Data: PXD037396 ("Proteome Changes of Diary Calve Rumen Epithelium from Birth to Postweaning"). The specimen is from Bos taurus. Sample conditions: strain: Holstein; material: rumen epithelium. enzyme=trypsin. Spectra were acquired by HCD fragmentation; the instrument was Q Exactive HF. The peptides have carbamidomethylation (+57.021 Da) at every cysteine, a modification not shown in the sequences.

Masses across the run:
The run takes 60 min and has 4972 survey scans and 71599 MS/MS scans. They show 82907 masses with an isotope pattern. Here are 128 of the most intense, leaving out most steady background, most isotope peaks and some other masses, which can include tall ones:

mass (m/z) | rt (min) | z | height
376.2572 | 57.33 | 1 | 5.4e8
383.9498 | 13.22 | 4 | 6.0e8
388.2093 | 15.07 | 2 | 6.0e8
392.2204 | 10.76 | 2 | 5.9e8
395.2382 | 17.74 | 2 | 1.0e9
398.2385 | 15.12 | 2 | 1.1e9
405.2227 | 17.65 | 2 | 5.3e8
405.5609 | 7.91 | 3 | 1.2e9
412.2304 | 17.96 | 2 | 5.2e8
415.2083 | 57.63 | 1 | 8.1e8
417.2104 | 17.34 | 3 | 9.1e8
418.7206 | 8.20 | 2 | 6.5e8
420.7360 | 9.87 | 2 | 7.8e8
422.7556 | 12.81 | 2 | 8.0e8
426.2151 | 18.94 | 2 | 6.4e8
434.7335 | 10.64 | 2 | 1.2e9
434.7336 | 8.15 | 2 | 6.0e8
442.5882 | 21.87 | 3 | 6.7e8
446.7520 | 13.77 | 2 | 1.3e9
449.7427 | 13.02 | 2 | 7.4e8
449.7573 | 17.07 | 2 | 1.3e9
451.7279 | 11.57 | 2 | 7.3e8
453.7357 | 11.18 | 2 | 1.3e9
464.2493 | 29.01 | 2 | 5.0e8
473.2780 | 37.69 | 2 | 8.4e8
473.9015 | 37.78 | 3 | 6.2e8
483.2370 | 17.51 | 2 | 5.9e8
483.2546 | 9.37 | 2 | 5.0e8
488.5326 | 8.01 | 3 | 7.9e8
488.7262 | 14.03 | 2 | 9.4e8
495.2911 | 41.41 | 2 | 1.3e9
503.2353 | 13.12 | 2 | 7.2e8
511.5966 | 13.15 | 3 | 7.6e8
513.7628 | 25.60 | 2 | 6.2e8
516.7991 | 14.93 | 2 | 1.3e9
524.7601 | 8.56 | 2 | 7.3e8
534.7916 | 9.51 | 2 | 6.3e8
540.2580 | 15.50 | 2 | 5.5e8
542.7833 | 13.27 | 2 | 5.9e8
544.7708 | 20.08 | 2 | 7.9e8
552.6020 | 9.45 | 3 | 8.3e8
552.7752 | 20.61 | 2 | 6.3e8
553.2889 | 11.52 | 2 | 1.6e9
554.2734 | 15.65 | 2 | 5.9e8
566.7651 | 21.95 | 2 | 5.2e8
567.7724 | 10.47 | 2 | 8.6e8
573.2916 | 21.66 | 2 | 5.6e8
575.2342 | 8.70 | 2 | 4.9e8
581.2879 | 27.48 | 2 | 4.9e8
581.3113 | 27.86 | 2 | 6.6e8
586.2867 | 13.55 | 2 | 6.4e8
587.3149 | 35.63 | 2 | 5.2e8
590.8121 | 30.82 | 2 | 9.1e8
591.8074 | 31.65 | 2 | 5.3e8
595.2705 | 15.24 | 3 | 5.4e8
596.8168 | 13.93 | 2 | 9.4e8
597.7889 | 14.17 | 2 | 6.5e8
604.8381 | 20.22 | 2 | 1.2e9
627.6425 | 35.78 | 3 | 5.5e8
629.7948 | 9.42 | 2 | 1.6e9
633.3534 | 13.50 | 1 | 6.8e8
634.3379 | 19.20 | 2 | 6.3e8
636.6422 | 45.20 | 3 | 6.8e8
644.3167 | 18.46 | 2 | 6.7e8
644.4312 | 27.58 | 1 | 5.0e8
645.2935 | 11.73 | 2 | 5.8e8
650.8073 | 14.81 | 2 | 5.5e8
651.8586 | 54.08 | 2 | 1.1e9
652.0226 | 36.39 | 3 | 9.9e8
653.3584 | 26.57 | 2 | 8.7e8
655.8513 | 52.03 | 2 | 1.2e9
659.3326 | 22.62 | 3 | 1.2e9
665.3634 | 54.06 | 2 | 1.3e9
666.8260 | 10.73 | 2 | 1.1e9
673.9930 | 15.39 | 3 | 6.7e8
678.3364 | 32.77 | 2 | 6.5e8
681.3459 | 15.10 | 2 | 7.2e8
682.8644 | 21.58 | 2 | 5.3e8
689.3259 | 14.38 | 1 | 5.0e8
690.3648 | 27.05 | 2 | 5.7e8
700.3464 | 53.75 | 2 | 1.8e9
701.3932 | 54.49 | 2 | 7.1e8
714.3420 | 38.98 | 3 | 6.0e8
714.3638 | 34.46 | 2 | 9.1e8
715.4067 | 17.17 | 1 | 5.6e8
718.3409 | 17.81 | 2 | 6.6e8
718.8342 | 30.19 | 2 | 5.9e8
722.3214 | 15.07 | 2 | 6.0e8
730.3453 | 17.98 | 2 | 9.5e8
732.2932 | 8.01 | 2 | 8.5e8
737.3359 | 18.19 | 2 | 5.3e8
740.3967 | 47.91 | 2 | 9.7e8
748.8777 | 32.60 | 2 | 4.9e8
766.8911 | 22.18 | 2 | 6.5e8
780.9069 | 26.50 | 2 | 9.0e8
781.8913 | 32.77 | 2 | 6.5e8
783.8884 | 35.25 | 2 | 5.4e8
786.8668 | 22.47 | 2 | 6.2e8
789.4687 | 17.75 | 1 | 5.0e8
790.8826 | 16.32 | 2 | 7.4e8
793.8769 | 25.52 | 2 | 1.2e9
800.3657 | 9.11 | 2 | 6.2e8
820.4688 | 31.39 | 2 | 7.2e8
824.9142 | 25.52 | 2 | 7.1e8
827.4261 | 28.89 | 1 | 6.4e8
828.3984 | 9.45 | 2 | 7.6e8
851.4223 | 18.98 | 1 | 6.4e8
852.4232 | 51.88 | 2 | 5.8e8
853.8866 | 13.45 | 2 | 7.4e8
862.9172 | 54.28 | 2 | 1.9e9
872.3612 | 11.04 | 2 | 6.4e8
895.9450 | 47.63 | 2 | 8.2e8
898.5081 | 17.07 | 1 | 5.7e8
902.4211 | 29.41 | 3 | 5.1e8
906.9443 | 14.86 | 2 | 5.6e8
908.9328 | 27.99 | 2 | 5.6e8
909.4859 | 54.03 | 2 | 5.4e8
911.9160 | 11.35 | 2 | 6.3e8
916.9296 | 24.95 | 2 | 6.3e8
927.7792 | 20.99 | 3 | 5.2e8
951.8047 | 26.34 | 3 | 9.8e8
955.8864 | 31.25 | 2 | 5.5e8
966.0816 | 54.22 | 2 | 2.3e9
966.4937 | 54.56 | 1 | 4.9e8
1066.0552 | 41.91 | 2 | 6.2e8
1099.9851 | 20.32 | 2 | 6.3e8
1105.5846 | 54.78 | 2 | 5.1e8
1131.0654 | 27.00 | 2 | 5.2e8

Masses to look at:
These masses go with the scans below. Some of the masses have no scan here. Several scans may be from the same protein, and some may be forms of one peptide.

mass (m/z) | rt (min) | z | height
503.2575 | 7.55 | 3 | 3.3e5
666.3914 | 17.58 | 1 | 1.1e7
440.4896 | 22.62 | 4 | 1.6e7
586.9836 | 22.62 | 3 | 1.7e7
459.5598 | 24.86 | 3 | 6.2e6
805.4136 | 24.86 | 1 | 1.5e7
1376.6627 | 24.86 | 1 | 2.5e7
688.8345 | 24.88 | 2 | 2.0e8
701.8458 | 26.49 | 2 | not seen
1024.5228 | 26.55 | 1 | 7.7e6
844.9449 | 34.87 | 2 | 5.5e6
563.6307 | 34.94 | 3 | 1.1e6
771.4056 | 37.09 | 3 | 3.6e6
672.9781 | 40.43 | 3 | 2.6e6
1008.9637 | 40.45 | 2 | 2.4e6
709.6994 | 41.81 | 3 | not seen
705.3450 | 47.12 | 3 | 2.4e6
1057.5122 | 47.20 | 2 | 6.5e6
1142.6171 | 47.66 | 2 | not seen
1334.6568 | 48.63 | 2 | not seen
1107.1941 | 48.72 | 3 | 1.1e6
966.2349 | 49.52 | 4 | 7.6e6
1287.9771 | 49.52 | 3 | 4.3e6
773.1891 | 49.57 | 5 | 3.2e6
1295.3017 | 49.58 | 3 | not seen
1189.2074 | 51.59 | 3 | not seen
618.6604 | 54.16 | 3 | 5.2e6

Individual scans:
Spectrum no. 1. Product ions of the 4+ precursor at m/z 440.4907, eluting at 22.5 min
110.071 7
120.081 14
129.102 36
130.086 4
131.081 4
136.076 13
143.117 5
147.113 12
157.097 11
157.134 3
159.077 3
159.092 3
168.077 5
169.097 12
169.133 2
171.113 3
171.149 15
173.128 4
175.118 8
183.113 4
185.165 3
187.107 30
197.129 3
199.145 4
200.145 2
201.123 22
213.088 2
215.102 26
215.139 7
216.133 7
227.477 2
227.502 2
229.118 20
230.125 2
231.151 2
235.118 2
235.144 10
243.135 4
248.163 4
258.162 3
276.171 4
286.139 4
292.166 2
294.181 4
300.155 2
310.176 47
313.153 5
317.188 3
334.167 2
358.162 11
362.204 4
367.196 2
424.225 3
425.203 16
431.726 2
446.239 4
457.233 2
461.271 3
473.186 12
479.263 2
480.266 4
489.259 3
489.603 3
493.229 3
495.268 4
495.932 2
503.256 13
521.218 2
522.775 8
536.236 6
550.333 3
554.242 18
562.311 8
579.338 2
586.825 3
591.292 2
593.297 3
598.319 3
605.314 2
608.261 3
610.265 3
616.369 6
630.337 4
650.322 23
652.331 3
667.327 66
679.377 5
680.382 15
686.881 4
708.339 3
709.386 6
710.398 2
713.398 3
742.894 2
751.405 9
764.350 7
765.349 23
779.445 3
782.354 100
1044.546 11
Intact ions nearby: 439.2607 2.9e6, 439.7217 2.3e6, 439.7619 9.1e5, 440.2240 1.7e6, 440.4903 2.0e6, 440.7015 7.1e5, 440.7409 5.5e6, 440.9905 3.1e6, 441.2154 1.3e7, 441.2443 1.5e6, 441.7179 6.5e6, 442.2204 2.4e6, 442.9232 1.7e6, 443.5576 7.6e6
Best match: TGVELSKPTHFTVNTK, fairly high, 90%
Protein: Filamin A (FLNA, F1N169)
Peak assignments: 110.071 = imm. H, 120.081 = imm. F, 129.102 = y1-H2O, 130.086 = y1-NH3, 131.081 = a2, 147.113 = y1, 159.077 = b2, 248.163 = y2, 362.204 = y3, 461.271 = y4, 522.775 = y9^2, 562.311 = y5, 586.825 = y10^2, 630.337 = y11^2, 686.881 = y12^2, 709.386 = y6, 742.894 = y13-NH3^2, 751.405 = y13^2, 1044.546 = y9

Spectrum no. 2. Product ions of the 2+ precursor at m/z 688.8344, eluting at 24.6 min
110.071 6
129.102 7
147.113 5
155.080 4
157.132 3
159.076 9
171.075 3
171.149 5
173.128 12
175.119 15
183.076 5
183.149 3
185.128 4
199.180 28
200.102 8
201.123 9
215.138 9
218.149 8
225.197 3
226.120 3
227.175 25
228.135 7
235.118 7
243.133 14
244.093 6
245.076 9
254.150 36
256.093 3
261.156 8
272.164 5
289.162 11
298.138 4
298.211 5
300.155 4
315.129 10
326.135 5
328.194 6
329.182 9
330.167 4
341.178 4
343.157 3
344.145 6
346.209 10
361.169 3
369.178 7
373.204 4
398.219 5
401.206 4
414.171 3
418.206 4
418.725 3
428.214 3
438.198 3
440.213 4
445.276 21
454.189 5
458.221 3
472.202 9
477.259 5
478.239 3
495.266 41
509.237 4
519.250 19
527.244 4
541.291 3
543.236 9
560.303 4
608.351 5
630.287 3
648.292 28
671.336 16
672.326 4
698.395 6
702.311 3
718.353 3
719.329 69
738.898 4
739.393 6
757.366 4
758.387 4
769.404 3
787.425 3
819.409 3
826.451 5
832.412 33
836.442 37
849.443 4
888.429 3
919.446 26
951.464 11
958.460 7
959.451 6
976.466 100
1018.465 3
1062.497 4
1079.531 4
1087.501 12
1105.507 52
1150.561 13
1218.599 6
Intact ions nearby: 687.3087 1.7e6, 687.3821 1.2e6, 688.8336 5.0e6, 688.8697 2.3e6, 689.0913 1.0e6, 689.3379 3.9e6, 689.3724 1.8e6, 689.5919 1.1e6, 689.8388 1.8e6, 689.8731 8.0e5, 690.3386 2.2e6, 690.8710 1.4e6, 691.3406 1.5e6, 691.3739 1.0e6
Best match: ASLEGSLAETENR, high, 99%
Protein: Keratin, type I cytoskeletal 17 (KRT17, A1L595) (or a close relative)
Peak assignments: 157.132 = internal LA-CO, 159.076 = b2, 173.128 = internal SL-CO, 175.119 = y1, 185.128 = internal LA, 201.123 = internal SL, 215.138 = internal LE-CO, 243.133 = internal LE, 244.093 = internal EN, 254.150 = b3-H2O, 272.164 = b3, 289.162 = y2, 300.155 = internal LEG, 329.182 = internal GSLA, 330.167 = internal SLE, 373.204 = a4, 401.206 = b4, 418.206 = y3, 440.213 = b5-H2O, 458.221 = b5, 519.250 = y4, 527.244 = b6-H2O, 630.287 = y5-H2O, 648.292 = y5, 702.311 = y6-NH3, 719.329 = y6, 832.412 = y7, 919.446 = y8, 958.460 = y9-H2O, 976.466 = y9, 1087.501 = y10-H2O, 1105.507 = y10, 1218.599 = y11

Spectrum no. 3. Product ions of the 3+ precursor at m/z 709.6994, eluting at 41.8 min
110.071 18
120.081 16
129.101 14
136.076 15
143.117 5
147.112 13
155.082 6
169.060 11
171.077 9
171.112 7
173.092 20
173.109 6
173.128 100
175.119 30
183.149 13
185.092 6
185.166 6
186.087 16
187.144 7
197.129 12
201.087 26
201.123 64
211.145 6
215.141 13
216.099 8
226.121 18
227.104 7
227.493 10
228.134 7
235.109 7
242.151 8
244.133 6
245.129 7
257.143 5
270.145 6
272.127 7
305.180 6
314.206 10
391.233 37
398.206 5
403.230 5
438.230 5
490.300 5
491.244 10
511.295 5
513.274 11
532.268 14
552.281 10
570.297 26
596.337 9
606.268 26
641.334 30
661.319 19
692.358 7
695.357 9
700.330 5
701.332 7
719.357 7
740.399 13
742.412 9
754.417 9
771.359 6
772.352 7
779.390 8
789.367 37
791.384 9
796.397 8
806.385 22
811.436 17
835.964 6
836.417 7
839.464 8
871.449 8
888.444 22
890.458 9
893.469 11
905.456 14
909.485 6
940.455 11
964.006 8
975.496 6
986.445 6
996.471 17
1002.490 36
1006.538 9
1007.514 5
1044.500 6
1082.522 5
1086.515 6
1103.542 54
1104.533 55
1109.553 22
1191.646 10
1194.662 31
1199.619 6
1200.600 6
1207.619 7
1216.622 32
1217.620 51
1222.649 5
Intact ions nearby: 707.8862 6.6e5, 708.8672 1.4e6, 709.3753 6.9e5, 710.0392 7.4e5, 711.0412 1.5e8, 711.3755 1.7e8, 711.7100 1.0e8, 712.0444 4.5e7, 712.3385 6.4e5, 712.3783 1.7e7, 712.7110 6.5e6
Best match: AEAADLRPGDIIVSIN(+0.98)GESAK, high, 99%
Protein: PDZ and LIM domain protein 2 (PDLIM2, Q3T0C8)
Peak assignments: 129.101 = y1-H2O, 147.112 = y1, 173.092 = a2, 201.087 = b2, 201.123 = y2-NH3, 272.127 = b3, 305.180 = y3, 491.244 = y5, 606.268 = y6, 692.358 = y14-NH3^2, 719.357 = y7, 789.367 = y8-NH3, 806.385 = y8, 905.456 = y9, 964.006 = y19^2, 996.471 = b10, 1109.553 = b11, 1222.649 = b12

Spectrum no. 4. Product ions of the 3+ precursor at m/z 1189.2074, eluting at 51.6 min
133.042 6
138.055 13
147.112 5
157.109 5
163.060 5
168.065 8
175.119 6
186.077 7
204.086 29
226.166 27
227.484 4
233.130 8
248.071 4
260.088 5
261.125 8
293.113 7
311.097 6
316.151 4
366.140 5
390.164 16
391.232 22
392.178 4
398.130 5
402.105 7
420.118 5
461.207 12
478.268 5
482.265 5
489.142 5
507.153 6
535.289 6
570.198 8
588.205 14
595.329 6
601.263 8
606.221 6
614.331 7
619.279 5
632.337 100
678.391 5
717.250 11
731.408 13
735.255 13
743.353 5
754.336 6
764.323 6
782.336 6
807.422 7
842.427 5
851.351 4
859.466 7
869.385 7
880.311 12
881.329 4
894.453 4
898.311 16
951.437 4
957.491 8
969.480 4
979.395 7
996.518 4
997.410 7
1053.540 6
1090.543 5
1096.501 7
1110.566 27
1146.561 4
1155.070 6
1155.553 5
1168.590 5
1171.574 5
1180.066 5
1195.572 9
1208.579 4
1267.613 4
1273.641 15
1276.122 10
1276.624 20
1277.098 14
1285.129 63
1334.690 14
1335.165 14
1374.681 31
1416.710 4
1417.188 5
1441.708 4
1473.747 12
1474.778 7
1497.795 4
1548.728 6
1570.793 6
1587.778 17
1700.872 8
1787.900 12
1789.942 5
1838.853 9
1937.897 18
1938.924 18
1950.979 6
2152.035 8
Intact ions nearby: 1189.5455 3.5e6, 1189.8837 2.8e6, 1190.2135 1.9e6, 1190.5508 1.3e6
Best match: DGSCSVEYVPYEAGTYSLNVTYGGHQVPGSPFK, high, 99%
Protein: Filamin A (FLNA, F1N169)
Peak assignments: 133.042 = imm. C(cam), 147.112 = y1, 233.130 = internal PY-CO, 248.071 = internal SC, 260.088 = b3, 261.125 = internal PY, 293.113 = internal EY, 316.151 = internal SVE, 390.164 = internal PYE, 391.232 = y3, 392.178 = internal VEY, 402.105 = b4-H2O, 420.118 = b4, 478.268 = y4, 489.142 = b5-H2O, 507.153 = b5, 535.289 = y5, 588.205 = b6-H2O, 606.221 = b6, 614.331 = y6-H2O, 632.337 = y6, 717.250 = b7-H2O, 731.408 = y7, 735.255 = b7, 842.427 = y8-NH3, 859.466 = y8, 880.311 = b8-H2O, 894.453 = y17^2, 898.311 = b8, 979.395 = b9-H2O, 996.518 = y9, 997.410 = b9, 1053.540 = y10, 1090.543 = y21^2, 1110.566 = y11, 1146.561 = y22-NH3^2, 1155.070 = y22^2, 1273.641 = y12, 1276.122 = y24-H2O^2, 1276.624 = y24-NH3^2, 1285.129 = y24^2, 1374.681 = y13, 1473.747 = y14, 1570.793 = y15-NH3, 1587.778 = y15, 1700.872 = y16, 1787.900 = y17, 1950.979 = y18

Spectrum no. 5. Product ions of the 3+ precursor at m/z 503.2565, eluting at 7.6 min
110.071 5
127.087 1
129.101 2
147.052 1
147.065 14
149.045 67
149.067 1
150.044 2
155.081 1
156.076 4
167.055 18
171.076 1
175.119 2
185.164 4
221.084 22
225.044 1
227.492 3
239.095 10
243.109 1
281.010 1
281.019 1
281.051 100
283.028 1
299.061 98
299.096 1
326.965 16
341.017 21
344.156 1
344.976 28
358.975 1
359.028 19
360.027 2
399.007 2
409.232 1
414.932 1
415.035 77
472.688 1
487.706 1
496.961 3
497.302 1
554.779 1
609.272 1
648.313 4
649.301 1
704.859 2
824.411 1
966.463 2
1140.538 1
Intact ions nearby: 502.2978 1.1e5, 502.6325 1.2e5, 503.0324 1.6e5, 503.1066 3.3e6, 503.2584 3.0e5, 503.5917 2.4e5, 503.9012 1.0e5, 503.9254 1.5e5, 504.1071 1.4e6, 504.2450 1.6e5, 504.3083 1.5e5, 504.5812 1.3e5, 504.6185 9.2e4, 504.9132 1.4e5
Best match: VISSREQVHQTSH, fairly high, 90%
Protein: Keratin, type I cytoskeletal 17 (KRT17, A1L595) (or a close relative)
Peak assignments: 110.071 = imm. H, 156.076 = y1, 185.164 = a2, 243.109 = y2, 344.156 = y3, 609.272 = y5, 648.313 = y11^2, 704.859 = y12^2

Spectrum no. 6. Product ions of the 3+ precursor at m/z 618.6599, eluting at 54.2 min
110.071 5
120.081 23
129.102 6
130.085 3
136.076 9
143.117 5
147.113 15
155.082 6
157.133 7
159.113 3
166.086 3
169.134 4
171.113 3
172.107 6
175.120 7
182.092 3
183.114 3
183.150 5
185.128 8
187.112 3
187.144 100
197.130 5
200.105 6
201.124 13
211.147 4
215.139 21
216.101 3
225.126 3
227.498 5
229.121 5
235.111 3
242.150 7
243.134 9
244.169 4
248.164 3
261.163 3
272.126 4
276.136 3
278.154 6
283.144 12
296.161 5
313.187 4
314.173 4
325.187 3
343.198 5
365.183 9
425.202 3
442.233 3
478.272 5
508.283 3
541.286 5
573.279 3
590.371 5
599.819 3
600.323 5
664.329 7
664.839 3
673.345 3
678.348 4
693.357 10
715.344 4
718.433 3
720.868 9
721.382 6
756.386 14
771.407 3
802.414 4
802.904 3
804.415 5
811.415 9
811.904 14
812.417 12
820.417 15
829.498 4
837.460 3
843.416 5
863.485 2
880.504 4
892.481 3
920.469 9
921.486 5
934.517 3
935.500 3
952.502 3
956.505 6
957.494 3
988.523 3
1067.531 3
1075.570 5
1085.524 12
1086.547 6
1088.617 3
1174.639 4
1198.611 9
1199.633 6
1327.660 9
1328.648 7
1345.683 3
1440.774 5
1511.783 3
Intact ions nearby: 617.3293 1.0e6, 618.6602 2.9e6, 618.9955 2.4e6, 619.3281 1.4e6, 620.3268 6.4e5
Best match: TLQALEIELQSQLSMK with a sodium ion in place of a proton (+21.982 Da) (unlocalised), fairly high, 90%
Protein: Keratin, type I cytoskeletal 17 (KRT17, A1L595) (or a close relative)
Peak assignments: 129.102 = y1-H2O, 130.085 = y1-NH3, 147.113 = y1, 157.133 = internal AL-CO, 183.114 = internal LS-H2O, 185.128 = internal AL, 187.144 = a2, 197.130 = b2-H2O, 201.124 = internal LS, 215.139 = b2, 242.150 = internal LQ, 243.134 = internal LE, 278.154 = y2, 296.161 = internal ALE-H2O, 313.187 = internal LQA, 314.173 = internal ALE, 325.187 = b3-H2O, 343.198 = b3, 365.183 = y3, 442.233 = internal QALE, 478.272 = y4, 599.819 = y10^2, 664.329 = y11^2, 693.357 = y6, 720.868 = y12^2, 756.386 = y13^2, 811.415 = y14-H2O^2, 811.904 = y14-NH3^2, 820.417 = y14^2, 892.481 = a8, 920.469 = b8, 934.517 = y8, 1067.531 = y9-H2O, 1085.524 = y9, 1198.611 = y10, 1327.660 = y11, 1511.783 = y13

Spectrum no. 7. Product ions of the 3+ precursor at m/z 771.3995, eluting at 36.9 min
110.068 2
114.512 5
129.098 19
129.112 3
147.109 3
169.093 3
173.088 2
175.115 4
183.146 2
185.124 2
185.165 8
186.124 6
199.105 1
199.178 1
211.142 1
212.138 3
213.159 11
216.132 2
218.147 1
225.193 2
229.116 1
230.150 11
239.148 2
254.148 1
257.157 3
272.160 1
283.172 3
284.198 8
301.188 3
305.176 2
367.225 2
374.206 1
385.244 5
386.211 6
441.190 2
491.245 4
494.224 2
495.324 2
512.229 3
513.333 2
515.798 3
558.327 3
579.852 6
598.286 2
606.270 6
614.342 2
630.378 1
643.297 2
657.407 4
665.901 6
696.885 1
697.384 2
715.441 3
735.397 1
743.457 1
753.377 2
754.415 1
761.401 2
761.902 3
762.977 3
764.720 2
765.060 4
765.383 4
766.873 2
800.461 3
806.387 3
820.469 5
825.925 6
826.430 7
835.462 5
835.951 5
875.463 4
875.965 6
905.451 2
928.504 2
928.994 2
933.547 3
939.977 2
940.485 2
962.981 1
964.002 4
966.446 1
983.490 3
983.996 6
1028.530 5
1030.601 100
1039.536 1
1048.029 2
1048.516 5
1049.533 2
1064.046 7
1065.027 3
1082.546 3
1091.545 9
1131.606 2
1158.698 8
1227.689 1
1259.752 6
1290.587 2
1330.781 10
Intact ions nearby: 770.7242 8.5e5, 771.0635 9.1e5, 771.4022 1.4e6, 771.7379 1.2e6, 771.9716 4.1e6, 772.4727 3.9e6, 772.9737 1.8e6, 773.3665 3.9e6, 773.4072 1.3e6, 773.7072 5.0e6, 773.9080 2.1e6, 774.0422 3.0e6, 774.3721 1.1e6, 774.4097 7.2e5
Relative to scan 3, this peptide measures about 185.10 Da heavier. The peaks in common include scan 3's y3, y5, y6, y8, y9 and y19^2.
Best match: GKAEAADLRPGDIIVSIN(+0.98)GESAK, fairly high, 90%
Protein: PDZ and LIM domain protein 2 (PDLIM2, Q3T0C8)
Peak assignments: 129.112 = imm. R, 169.093 = b2-NH3, 186.124 = b2, 218.147 = y2, 239.148 = b3-H2O, 257.157 = b3, 305.176 = y3, 491.245 = y5, 606.270 = y6, 643.297 = b7, 806.387 = y8, 835.462 = y16^2, 905.451 = y9, 928.504 = y18^2, 939.977 = b19^2, 940.485 = b19^2 iso1, 964.002 = y19^2, 1028.530 = y20^2, 1039.536 = b21-NH3^2, 1048.029 = b21^2, 1049.533 = b11-NH3, 1064.046 = y21^2, 1131.606 = y11

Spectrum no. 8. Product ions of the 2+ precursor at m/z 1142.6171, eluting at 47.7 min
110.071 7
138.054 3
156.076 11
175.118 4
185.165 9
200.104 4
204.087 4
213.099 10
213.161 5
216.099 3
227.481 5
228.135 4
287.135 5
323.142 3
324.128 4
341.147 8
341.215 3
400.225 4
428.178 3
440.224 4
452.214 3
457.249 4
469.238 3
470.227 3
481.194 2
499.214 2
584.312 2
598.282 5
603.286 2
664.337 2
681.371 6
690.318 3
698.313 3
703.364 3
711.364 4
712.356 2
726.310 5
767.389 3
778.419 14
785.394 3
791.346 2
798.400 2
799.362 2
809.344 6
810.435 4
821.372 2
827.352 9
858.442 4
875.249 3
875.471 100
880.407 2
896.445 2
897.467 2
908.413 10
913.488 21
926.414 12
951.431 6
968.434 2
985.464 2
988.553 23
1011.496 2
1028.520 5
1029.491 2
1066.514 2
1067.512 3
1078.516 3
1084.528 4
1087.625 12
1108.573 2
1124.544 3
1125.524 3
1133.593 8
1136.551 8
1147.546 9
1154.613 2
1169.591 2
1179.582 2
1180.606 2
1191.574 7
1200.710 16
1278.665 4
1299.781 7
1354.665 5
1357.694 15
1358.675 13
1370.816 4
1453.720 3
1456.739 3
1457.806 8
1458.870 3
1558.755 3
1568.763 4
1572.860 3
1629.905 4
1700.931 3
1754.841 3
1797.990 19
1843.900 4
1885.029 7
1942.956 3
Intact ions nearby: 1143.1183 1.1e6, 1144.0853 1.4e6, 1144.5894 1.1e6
Best match: QASLSPAGDSAVLVLPPPPSPGAR, high, 99%
Protein: PDZ and LIM domain protein 2 (PDLIM2, Q3T0C8)
Peak assignments: 175.118 = y1, 185.165 = internal VL-CO, 200.104 = b2, 213.161 = internal VL, 287.135 = b3, 341.147 = internal PAGD, 400.225 = b4, 428.178 = internal PAGDS, 469.238 = b5-H2O, 470.227 = b5-NH3, 499.214 = internal PAGDSA, 584.312 = b6, 664.337 = y7-NH3, 681.371 = y7, 712.356 = b8, 778.419 = y8, 858.442 = y9-NH3, 875.471 = y9, 968.434 = b11-NH3, 985.464 = b11, 988.553 = y10, 1066.514 = b12-H2O, 1067.512 = b12-NH3, 1084.528 = b12, 1087.625 = y11, 1133.593 = precursor-H2O^2, 1179.582 = b13-H2O, 1180.606 = b13-NH3, 1200.710 = y12, 1278.665 = b14-H2O, 1299.781 = y13, 1370.816 = y14, 1572.860 = y16, 1629.905 = y17, 1700.931 = b18, 1797.990 = b19, 1885.029 = b20

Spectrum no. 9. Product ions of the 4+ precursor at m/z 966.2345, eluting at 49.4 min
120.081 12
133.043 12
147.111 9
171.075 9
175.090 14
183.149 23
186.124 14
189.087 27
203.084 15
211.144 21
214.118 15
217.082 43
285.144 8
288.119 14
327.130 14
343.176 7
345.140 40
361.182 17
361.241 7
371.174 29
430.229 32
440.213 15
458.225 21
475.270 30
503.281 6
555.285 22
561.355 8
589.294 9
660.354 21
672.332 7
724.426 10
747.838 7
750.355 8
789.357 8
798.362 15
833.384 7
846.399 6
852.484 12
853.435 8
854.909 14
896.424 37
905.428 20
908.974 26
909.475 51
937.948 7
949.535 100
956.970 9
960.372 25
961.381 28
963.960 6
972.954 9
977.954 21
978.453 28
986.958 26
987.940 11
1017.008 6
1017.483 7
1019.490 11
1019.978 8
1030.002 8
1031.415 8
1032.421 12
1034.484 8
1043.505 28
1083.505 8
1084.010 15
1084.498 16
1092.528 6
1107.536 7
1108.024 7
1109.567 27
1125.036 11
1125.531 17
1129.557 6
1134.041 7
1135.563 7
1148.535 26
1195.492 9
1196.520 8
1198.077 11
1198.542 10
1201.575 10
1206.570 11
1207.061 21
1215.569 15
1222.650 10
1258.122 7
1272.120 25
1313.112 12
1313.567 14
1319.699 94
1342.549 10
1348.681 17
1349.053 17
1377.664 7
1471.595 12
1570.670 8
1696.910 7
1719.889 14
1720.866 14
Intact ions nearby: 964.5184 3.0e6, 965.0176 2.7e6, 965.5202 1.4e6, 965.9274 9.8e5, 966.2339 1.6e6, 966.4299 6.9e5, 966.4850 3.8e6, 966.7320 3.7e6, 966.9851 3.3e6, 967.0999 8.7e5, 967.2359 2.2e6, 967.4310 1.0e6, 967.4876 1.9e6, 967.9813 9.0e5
Best match: SEAGLPAEVHIQDHGDGTHTITYIPLCPGAYTVTIK, high, 99%
Protein: Filamin A (FLNA, F1N169)
Peak assignments: 133.043 = imm. C(cam), 147.111 = y1, 183.149 = internal LP-CO, 189.087 = a2, 211.144 = internal LP, 217.082 = b2, 288.119 = b3, 327.130 = b4-H2O, 345.140 = b4, 361.241 = y3, 371.174 = internal PLC, 430.229 = a5, 440.213 = b5-H2O, 458.225 = b5, 475.270 = y9^2, 555.285 = b6, 561.355 = y5, 589.294 = internal PGAYTV, 660.354 = y12^2, 724.426 = y6, 852.484 = y8, 949.535 = y9, 1083.505 = b21^2, 1084.010 = b21^2 iso1, 1092.528 = y10-NH3, 1109.567 = y10, 1125.036 = b22-H2O^2, 1125.531 = b22-NH3^2, 1134.041 = b22^2, 1135.563 = y31^3, 1201.575 = b34^3, 1206.570 = b23-H2O^2, 1207.061 = b23-NH3^2, 1215.569 = b23^2, 1222.650 = y11, 1258.122 = y23^2, 1272.120 = b24^2, 1319.699 = y12, 1696.910 = y15

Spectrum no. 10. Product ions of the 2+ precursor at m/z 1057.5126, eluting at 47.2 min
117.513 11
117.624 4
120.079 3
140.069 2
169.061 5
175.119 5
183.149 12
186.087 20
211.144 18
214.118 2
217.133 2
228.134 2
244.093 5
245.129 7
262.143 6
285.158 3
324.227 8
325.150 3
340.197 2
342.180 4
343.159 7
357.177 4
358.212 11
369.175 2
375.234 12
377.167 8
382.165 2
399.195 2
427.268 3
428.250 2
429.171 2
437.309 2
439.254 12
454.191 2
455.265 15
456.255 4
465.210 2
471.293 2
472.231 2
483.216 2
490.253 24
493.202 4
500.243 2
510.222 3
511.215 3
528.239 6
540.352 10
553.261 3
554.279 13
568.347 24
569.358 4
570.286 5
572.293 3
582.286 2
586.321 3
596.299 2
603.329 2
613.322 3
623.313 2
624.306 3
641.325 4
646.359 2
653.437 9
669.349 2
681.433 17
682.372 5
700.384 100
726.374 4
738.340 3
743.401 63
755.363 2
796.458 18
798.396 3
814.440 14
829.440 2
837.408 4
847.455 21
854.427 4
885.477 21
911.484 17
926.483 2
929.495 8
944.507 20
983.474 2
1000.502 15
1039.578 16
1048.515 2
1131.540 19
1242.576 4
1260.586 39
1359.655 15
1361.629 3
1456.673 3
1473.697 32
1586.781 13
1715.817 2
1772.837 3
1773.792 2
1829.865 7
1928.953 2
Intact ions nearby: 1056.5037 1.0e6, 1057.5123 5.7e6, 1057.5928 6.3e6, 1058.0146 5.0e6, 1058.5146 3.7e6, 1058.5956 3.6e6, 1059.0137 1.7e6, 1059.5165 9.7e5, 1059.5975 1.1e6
Best match: GQVGGEINVEMDAAPGVDLSR, high, 99%
Protein: Keratin, type I cytoskeletal 17 (KRT17, A1L595) (or a close relative)
Peak assignments: 169.061 = b2-NH3, 175.119 = y1, 186.087 = b2, 214.118 = internal NV, 228.134 = internal QV, 244.093 = internal GGE, 285.158 = b3, 325.150 = b4-NH3, 342.180 = b4, 343.159 = internal NVE, 357.177 = internal EIN, 358.212 = y3-NH3, 369.175 = internal PGVD, 375.234 = y3, 382.165 = b5-NH3, 399.195 = b5, 500.243 = a6, 510.222 = b6-H2O, 511.215 = b6-NH3, 528.239 = b6, 623.313 = b7-H2O, 624.306 = b7-NH3, 641.325 = b7, 646.359 = y6, 726.374 = y7-NH3, 738.340 = b8-NH3, 743.401 = y7, 755.363 = b8, 814.440 = y8, 837.408 = b9-NH3, 854.427 = b9, 885.477 = y9, 983.474 = b10, 1000.502 = y10, 1048.515 = precursor-H2O^2, 1131.540 = y11, 1242.576 = y12-H2O, 1260.586 = y12, 1359.655 = y13, 1456.673 = y14-NH3, 1473.697 = y14, 1586.781 = y15, 1715.817 = y16, 1772.837 = y17, 1829.865 = y18, 1928.953 = y19

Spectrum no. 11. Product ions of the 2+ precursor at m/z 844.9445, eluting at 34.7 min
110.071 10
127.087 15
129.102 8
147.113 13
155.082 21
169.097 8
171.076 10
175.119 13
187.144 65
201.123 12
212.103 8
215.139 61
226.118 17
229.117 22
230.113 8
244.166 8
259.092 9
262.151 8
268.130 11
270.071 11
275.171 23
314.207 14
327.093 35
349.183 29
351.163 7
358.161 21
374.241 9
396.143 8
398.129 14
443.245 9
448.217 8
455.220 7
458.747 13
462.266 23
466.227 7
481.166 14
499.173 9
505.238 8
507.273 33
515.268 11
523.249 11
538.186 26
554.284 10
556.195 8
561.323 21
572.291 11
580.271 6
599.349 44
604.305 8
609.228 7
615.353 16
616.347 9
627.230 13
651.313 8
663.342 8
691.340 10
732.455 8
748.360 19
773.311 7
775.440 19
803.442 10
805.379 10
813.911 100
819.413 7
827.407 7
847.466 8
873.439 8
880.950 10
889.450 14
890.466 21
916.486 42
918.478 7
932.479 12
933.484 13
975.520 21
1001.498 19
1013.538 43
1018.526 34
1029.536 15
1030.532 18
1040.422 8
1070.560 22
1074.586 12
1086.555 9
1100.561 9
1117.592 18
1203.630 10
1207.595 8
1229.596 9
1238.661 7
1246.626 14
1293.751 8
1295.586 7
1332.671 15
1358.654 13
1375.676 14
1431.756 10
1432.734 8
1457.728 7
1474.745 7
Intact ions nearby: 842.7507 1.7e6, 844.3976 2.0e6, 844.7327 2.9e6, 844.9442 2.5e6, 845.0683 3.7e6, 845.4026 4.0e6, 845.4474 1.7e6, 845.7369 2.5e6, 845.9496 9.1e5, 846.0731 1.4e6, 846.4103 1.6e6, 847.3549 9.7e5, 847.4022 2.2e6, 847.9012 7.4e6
Best match: TIVEEVQDGR(+0.98)VISSR, fairly high, 90%
Protein: Keratin, type I cytoskeletal 17 (KRT17, A1L595) (or a close relative)
Peak assignments: 175.119 = y1, 187.144 = a2, 215.139 = b2, 262.151 = y2, 314.207 = b3, 349.183 = y3, 358.161 = internal VEE, 443.245 = b4, 462.266 = y4, 554.284 = b5-H2O, 572.291 = b5, 775.440 = y7, 873.439 = y8-NH3, 890.466 = y8, 1001.498 = y9-NH3, 1018.526 = y9, 1100.561 = y10-NH3, 1117.592 = y10, 1246.626 = y11, 1358.654 = y12-NH3, 1375.676 = y12, 1457.728 = y13-NH3, 1474.745 = y13

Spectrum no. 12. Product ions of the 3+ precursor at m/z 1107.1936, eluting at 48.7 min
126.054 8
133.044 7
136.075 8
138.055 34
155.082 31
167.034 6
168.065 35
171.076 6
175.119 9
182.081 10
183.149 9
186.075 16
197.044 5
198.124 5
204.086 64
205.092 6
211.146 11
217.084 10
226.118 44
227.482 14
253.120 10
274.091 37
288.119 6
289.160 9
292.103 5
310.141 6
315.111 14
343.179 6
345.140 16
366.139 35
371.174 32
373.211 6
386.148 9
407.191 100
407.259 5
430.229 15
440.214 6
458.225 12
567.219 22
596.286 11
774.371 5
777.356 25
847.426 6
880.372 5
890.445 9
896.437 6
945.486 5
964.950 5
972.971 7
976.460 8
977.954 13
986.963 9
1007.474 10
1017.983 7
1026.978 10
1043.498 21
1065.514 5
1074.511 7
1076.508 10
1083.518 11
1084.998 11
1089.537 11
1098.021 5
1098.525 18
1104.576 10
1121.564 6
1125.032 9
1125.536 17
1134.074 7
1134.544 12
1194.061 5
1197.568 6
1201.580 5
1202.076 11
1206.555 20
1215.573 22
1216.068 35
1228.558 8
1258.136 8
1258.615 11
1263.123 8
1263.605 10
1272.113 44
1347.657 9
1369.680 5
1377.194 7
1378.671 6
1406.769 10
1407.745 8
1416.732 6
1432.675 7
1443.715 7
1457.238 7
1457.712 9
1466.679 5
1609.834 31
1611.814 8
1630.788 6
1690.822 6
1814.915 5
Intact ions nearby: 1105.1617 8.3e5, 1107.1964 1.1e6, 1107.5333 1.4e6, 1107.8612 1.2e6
Compared with scan 9, the neutral mass is about 542.35 Da lighter. Recurring here: scan 9's b2, b3, b4, b5, b21^2, b23^2 and b24^2. Shifted by that mass: scan 9's y6 to 182.081 (y1 here), y8 to 310.141 (y3 here), y9 to 407.191 (y4 here), y10 to 567.219 (y5 here), y12 to 777.356 (y7 here).
Best match: SEAGLPAEVHIQDHGDGTHTITYIPLCPGAY, high, 99%
Protein: Filamin A (FLNA, F1N169)
Peak assignments: 133.044 = imm. C(cam), 136.075 = imm. Y, 182.081 = y1, 217.084 = b2, 226.118 = internal PGA, 253.120 = y2, 288.119 = b3, 310.141 = y3, 315.111 = internal CPG, 345.140 = b4, 371.174 = internal PLC, 386.148 = internal CPGA, 407.191 = y4, 430.229 = a5, 440.214 = b5-H2O, 458.225 = b5, 567.219 = y5, 596.286 = internal PLCPGA, 777.356 = y7, 890.445 = y8, 976.460 = b19^2, 977.954 = y18-H2O^2, 986.963 = y18^2, 1017.983 = b20-H2O^2, 1026.978 = b20^2, 1074.511 = b21-H2O^2, 1083.518 = b21^2, 1104.576 = b11, 1125.032 = b22-H2O^2, 1125.536 = b22-NH3^2, 1206.555 = b23-H2O^2, 1215.573 = b23^2, 1216.068 = b23^2 iso1, 1263.123 = b24-H2O^2, 1263.605 = b24-NH3^2, 1272.113 = b24^2, 1347.657 = b13, 1377.194 = b26^2, 1466.679 = b14-H2O

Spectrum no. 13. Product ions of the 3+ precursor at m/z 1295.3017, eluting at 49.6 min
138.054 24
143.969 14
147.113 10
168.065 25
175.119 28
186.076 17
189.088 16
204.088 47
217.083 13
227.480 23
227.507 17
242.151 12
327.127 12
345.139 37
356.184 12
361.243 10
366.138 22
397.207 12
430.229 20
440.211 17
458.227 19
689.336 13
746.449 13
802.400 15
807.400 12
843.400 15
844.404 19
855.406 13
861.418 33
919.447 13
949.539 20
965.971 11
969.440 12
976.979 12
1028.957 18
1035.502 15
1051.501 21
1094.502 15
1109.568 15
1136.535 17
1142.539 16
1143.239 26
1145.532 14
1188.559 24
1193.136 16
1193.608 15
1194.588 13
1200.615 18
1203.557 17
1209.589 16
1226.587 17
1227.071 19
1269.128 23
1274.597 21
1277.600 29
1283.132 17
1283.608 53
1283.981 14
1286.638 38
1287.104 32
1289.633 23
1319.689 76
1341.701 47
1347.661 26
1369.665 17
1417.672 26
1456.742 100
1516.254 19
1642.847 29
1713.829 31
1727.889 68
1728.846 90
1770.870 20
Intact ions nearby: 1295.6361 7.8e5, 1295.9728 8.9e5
Best match: SEAGLPAEVHIQDHGDGTHTITYIPLCPGAYTVTIK plus a sodium ion in place of a proton (+21.982 Da), site not determined, low, 40%
Protein: Filamin A (FLNA, F1N169), if the peptide is right
Peak assignments: 147.113 = y1, 189.088 = a2, 217.083 = b2, 242.151 = internal AGL, 327.127 = b4-H2O, 345.139 = b4, 361.243 = y3, 397.207 = internal PAEV, 430.229 = a5, 440.211 = b5-H2O, 458.227 = b5, 949.539 = y9, 1028.957 = b20-H2O^2, 1094.502 = b21^2, 1109.568 = y10, 1136.535 = b22-NH3^2, 1200.615 = y22^2, 1269.128 = y23^2, 1274.597 = b24-NH3^2, 1289.633 = precursor-NH3^3, 1319.689 = y12, 1347.661 = b13, 1713.829 = y31^2

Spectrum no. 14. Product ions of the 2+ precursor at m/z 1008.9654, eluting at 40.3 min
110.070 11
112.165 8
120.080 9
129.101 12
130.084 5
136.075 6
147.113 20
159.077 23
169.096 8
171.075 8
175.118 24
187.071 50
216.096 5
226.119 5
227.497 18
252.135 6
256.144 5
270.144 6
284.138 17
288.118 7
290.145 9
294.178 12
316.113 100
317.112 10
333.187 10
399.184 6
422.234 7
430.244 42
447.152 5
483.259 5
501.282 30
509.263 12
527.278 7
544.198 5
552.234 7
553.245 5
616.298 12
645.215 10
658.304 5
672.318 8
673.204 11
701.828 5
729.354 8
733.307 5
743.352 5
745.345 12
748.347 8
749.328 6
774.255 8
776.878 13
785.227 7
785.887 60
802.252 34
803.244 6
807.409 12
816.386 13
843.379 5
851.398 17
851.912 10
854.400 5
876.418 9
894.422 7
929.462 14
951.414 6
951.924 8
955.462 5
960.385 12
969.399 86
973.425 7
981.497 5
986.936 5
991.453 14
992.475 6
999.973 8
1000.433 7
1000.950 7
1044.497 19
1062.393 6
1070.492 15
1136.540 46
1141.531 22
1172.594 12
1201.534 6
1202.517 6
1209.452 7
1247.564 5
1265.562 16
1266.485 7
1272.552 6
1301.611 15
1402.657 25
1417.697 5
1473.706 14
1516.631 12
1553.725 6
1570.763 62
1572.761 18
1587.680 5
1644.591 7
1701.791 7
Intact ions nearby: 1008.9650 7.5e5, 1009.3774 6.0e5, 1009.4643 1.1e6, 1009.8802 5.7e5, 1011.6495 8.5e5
Best match: DAEMPATEKDLAEDAPWK, high, 99%
Protein: Filamin A (FLNA, F1N169)
Peak assignments: 129.101 = y1-H2O, 130.084 = y1-NH3, 147.113 = y1, 159.077 = a2, 169.096 = internal PA, 187.071 = b2, 256.144 = internal PW-CO, 270.144 = internal PAT, 284.138 = internal PW, 288.118 = a3, 316.113 = b3, 333.187 = y2, 399.184 = internal PATE, 430.244 = y3, 447.152 = b4, 501.282 = y4, 527.278 = internal PATEK, 544.198 = b5, 616.298 = y5, 745.345 = y6, 776.878 = y14-H2O^2, 785.887 = y14^2, 816.386 = y7, 851.398 = y15^2, 929.462 = y8, 973.425 = b9, 999.973 = precursor-H2O^2, 1000.433 = precursor-NH3^2, 1044.497 = y9, 1172.594 = y10, 1201.534 = b11, 1272.552 = b12, 1301.611 = y11, 1402.657 = y12, 1473.706 = y13, 1516.631 = b14, 1553.725 = y14-NH3, 1570.763 = y14, 1587.680 = b15, 1701.791 = y15

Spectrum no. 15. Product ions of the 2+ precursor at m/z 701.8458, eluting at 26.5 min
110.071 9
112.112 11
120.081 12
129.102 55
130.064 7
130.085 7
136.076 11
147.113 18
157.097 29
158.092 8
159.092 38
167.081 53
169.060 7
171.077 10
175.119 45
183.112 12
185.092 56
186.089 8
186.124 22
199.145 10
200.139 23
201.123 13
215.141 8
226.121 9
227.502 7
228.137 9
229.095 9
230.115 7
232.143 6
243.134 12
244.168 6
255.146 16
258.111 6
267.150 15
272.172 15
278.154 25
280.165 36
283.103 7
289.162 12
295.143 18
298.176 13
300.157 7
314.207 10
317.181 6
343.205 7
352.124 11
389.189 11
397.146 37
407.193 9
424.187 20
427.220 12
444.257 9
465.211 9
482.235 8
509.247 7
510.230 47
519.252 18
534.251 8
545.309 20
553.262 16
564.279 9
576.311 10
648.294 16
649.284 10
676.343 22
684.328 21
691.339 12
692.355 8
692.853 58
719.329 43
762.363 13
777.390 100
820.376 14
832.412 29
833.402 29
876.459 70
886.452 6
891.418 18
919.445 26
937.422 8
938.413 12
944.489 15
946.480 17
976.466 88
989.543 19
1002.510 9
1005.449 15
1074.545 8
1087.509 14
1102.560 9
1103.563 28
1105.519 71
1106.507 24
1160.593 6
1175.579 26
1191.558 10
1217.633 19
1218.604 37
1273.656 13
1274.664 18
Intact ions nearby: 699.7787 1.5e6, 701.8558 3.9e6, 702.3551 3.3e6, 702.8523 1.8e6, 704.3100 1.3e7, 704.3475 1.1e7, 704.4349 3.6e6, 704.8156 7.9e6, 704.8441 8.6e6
Against scan 2, the neutral mass is about 26.02 Da heavier. Shared peaks include scan 2's y4, y5, y6, y7, y8, y9, y10 and y11. Shifted by that mass: scan 2's b4 to 427.220.
Best match: (+26.02)-ASLEGSLAETENR, fairly high, 85%
Protein: Keratin, type I cytoskeletal 17 (KRT17, A1L595) (or a close relative)
Peak assignments: 157.097 = a2, 158.092 = y1-NH3, 167.081 = b2-H2O, 175.119 = y1, 185.092 = b2, 280.165 = b3-H2O, 289.162 = y2, 298.176 = b3, 300.157 = internal LEG, 427.220 = b4, 519.252 = y4, 553.262 = y10^2, 648.294 = y5, 719.329 = y6, 832.412 = y7, 919.445 = y8, 976.466 = y9, 1087.509 = y10-H2O, 1105.519 = y10, 1218.604 = y11

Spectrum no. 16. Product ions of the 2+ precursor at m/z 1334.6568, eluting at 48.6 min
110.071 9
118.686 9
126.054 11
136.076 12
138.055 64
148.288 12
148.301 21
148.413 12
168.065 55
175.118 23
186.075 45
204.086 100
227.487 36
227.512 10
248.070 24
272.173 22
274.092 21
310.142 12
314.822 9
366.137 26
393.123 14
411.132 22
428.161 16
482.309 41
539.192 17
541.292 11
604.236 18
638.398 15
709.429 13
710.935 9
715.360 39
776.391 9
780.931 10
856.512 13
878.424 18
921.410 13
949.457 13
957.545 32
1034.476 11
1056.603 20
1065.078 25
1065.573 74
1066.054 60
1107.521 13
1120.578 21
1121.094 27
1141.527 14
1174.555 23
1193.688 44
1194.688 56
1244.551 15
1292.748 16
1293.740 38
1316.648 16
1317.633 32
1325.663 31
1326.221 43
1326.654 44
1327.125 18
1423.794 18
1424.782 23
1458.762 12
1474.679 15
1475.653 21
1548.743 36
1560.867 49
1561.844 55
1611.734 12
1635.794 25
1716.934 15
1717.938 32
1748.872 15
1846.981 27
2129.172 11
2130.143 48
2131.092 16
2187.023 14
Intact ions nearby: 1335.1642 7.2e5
Best match: CSYQPSVEGVHMVHVTFAGVPIPR with an M+1 precursor, high, 99%
Protein: Filamin A (FLNA, F1N169)
Peak assignments: 110.071 = imm. H, 136.076 = imm. Y, 175.118 = y1, 248.070 = b2, 272.173 = y2, 393.123 = b3-H2O, 411.132 = b3, 482.309 = y4, 539.192 = b4, 638.398 = y6, 709.429 = y7, 780.931 = y14^2, 856.512 = y8, 957.545 = y9, 1056.603 = y10, 1065.078 = y20^2, 1065.573 = y20^2 iso1, 1120.578 = y21-NH3^2, 1193.688 = y11, 1194.688 = y11 iso1, 1244.551 = b11, 1292.748 = y12, 1293.740 = y12 iso1, 1325.663 = precursor-NH3^2, 1423.794 = y13, 1560.867 = y14, 1611.734 = b14, 1716.934 = y16, 1717.938 = y16 iso1, 2129.172 = y20

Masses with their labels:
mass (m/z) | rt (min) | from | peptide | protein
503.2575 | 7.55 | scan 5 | VISSREQVHQTSH | KRT17 (or a close relative)
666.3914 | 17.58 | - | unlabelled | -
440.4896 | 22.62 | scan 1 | TGVELSKPTHFTVNTK | FLNA
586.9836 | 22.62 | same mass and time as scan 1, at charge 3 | TGVELSKPTHFTVNTK | FLNA
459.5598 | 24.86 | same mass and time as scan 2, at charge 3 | ASLEGSLAETENR | KRT17 (or a close relative)
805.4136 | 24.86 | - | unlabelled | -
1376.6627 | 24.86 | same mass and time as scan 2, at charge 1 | ASLEGSLAETENR | KRT17 (or a close relative)
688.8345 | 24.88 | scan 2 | ASLEGSLAETENR | KRT17 (or a close relative)
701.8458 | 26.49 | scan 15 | (+26.02)-ASLEGSLAETENR | KRT17 (or a close relative)
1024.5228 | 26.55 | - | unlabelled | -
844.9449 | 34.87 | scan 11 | TIVEEVQDGR(+0.98)VISSR | KRT17 (or a close relative)
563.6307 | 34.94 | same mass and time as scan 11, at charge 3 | TIVEEVQDGR(+0.98)VISSR | KRT17 (or a close relative)
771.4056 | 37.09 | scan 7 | GKAEAADLRPGDIIVSIN(+0.98)GESAK | PDLIM2
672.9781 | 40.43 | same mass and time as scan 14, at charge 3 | DAEMPATEKDLAEDAPWK | FLNA
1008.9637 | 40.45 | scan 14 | DAEMPATEKDLAEDAPWK | FLNA
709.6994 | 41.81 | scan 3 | AEAADLRPGDIIVSIN(+0.98)GESAK | PDLIM2
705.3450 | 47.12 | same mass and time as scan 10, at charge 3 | GQVGGEINVEMDAAPGVDLSR | KRT17 (or a close relative)
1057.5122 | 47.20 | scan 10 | GQVGGEINVEMDAAPGVDLSR | KRT17 (or a close relative)
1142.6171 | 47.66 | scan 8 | QASLSPAGDSAVLVLPPPPSPGAR | PDLIM2
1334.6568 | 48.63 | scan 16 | CSYQPSVEGVHMVHVTFAGVPIPR with an M+1 precursor | FLNA
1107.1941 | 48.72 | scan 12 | SEAGLPAEVHIQDHGDGTHTITYIPLCPGAY | FLNA
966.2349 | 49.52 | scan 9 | SEAGLPAEVHIQDHGDGTHTITYIPLCPGAYTVTIK | FLNA
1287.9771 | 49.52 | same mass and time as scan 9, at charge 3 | SEAGLPAEVHIQDHGDGTHTITYIPLCPGAYTVTIK | FLNA
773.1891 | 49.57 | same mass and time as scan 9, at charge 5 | SEAGLPAEVHIQDHGDGTHTITYIPLCPGAYTVTIK | FLNA
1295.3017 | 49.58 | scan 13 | SEAGLPAEVHIQDHGDGTHTITYIPLCPGAYTVTIK plus a sodium ion in place of a proton (+21.982 Da), site not determined (only a guess) | FLNA, if the peptide is right
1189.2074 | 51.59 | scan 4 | DGSCSVEYVPYEAGTYSLNVTYGGHQVPGSPFK | FLNA
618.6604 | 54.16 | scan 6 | TLQALEIELQSQLSMK with a sodium ion in place of a proton (+21.982 Da) (unlocalised) | KRT17 (or a close relative)

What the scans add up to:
- Scans 1, 4, 9, 12, 14 and 16: 6 peptides of Filamin A (FLNA, F1N169). These scans cover residues 25-42, 444-467, 885-900, 1199-1234 and 1407-1439 of its 2647 residues. Scan 13 may belong here too.
- Scans 2, 5, 6, 10, 11 and 15: 5 peptides of Keratin, type I cytoskeletal 17 (KRT17, A1L595). These scans cover residues 239-259, 314-342 and 419-441 of its 441 residues.
- Scans 3, 7 and 8: 3 peptides of PDZ and LIM domain protein 2 (PDLIM2, Q3T0C8). These scans cover residues 36-58 and 172-195 of its 348 residues.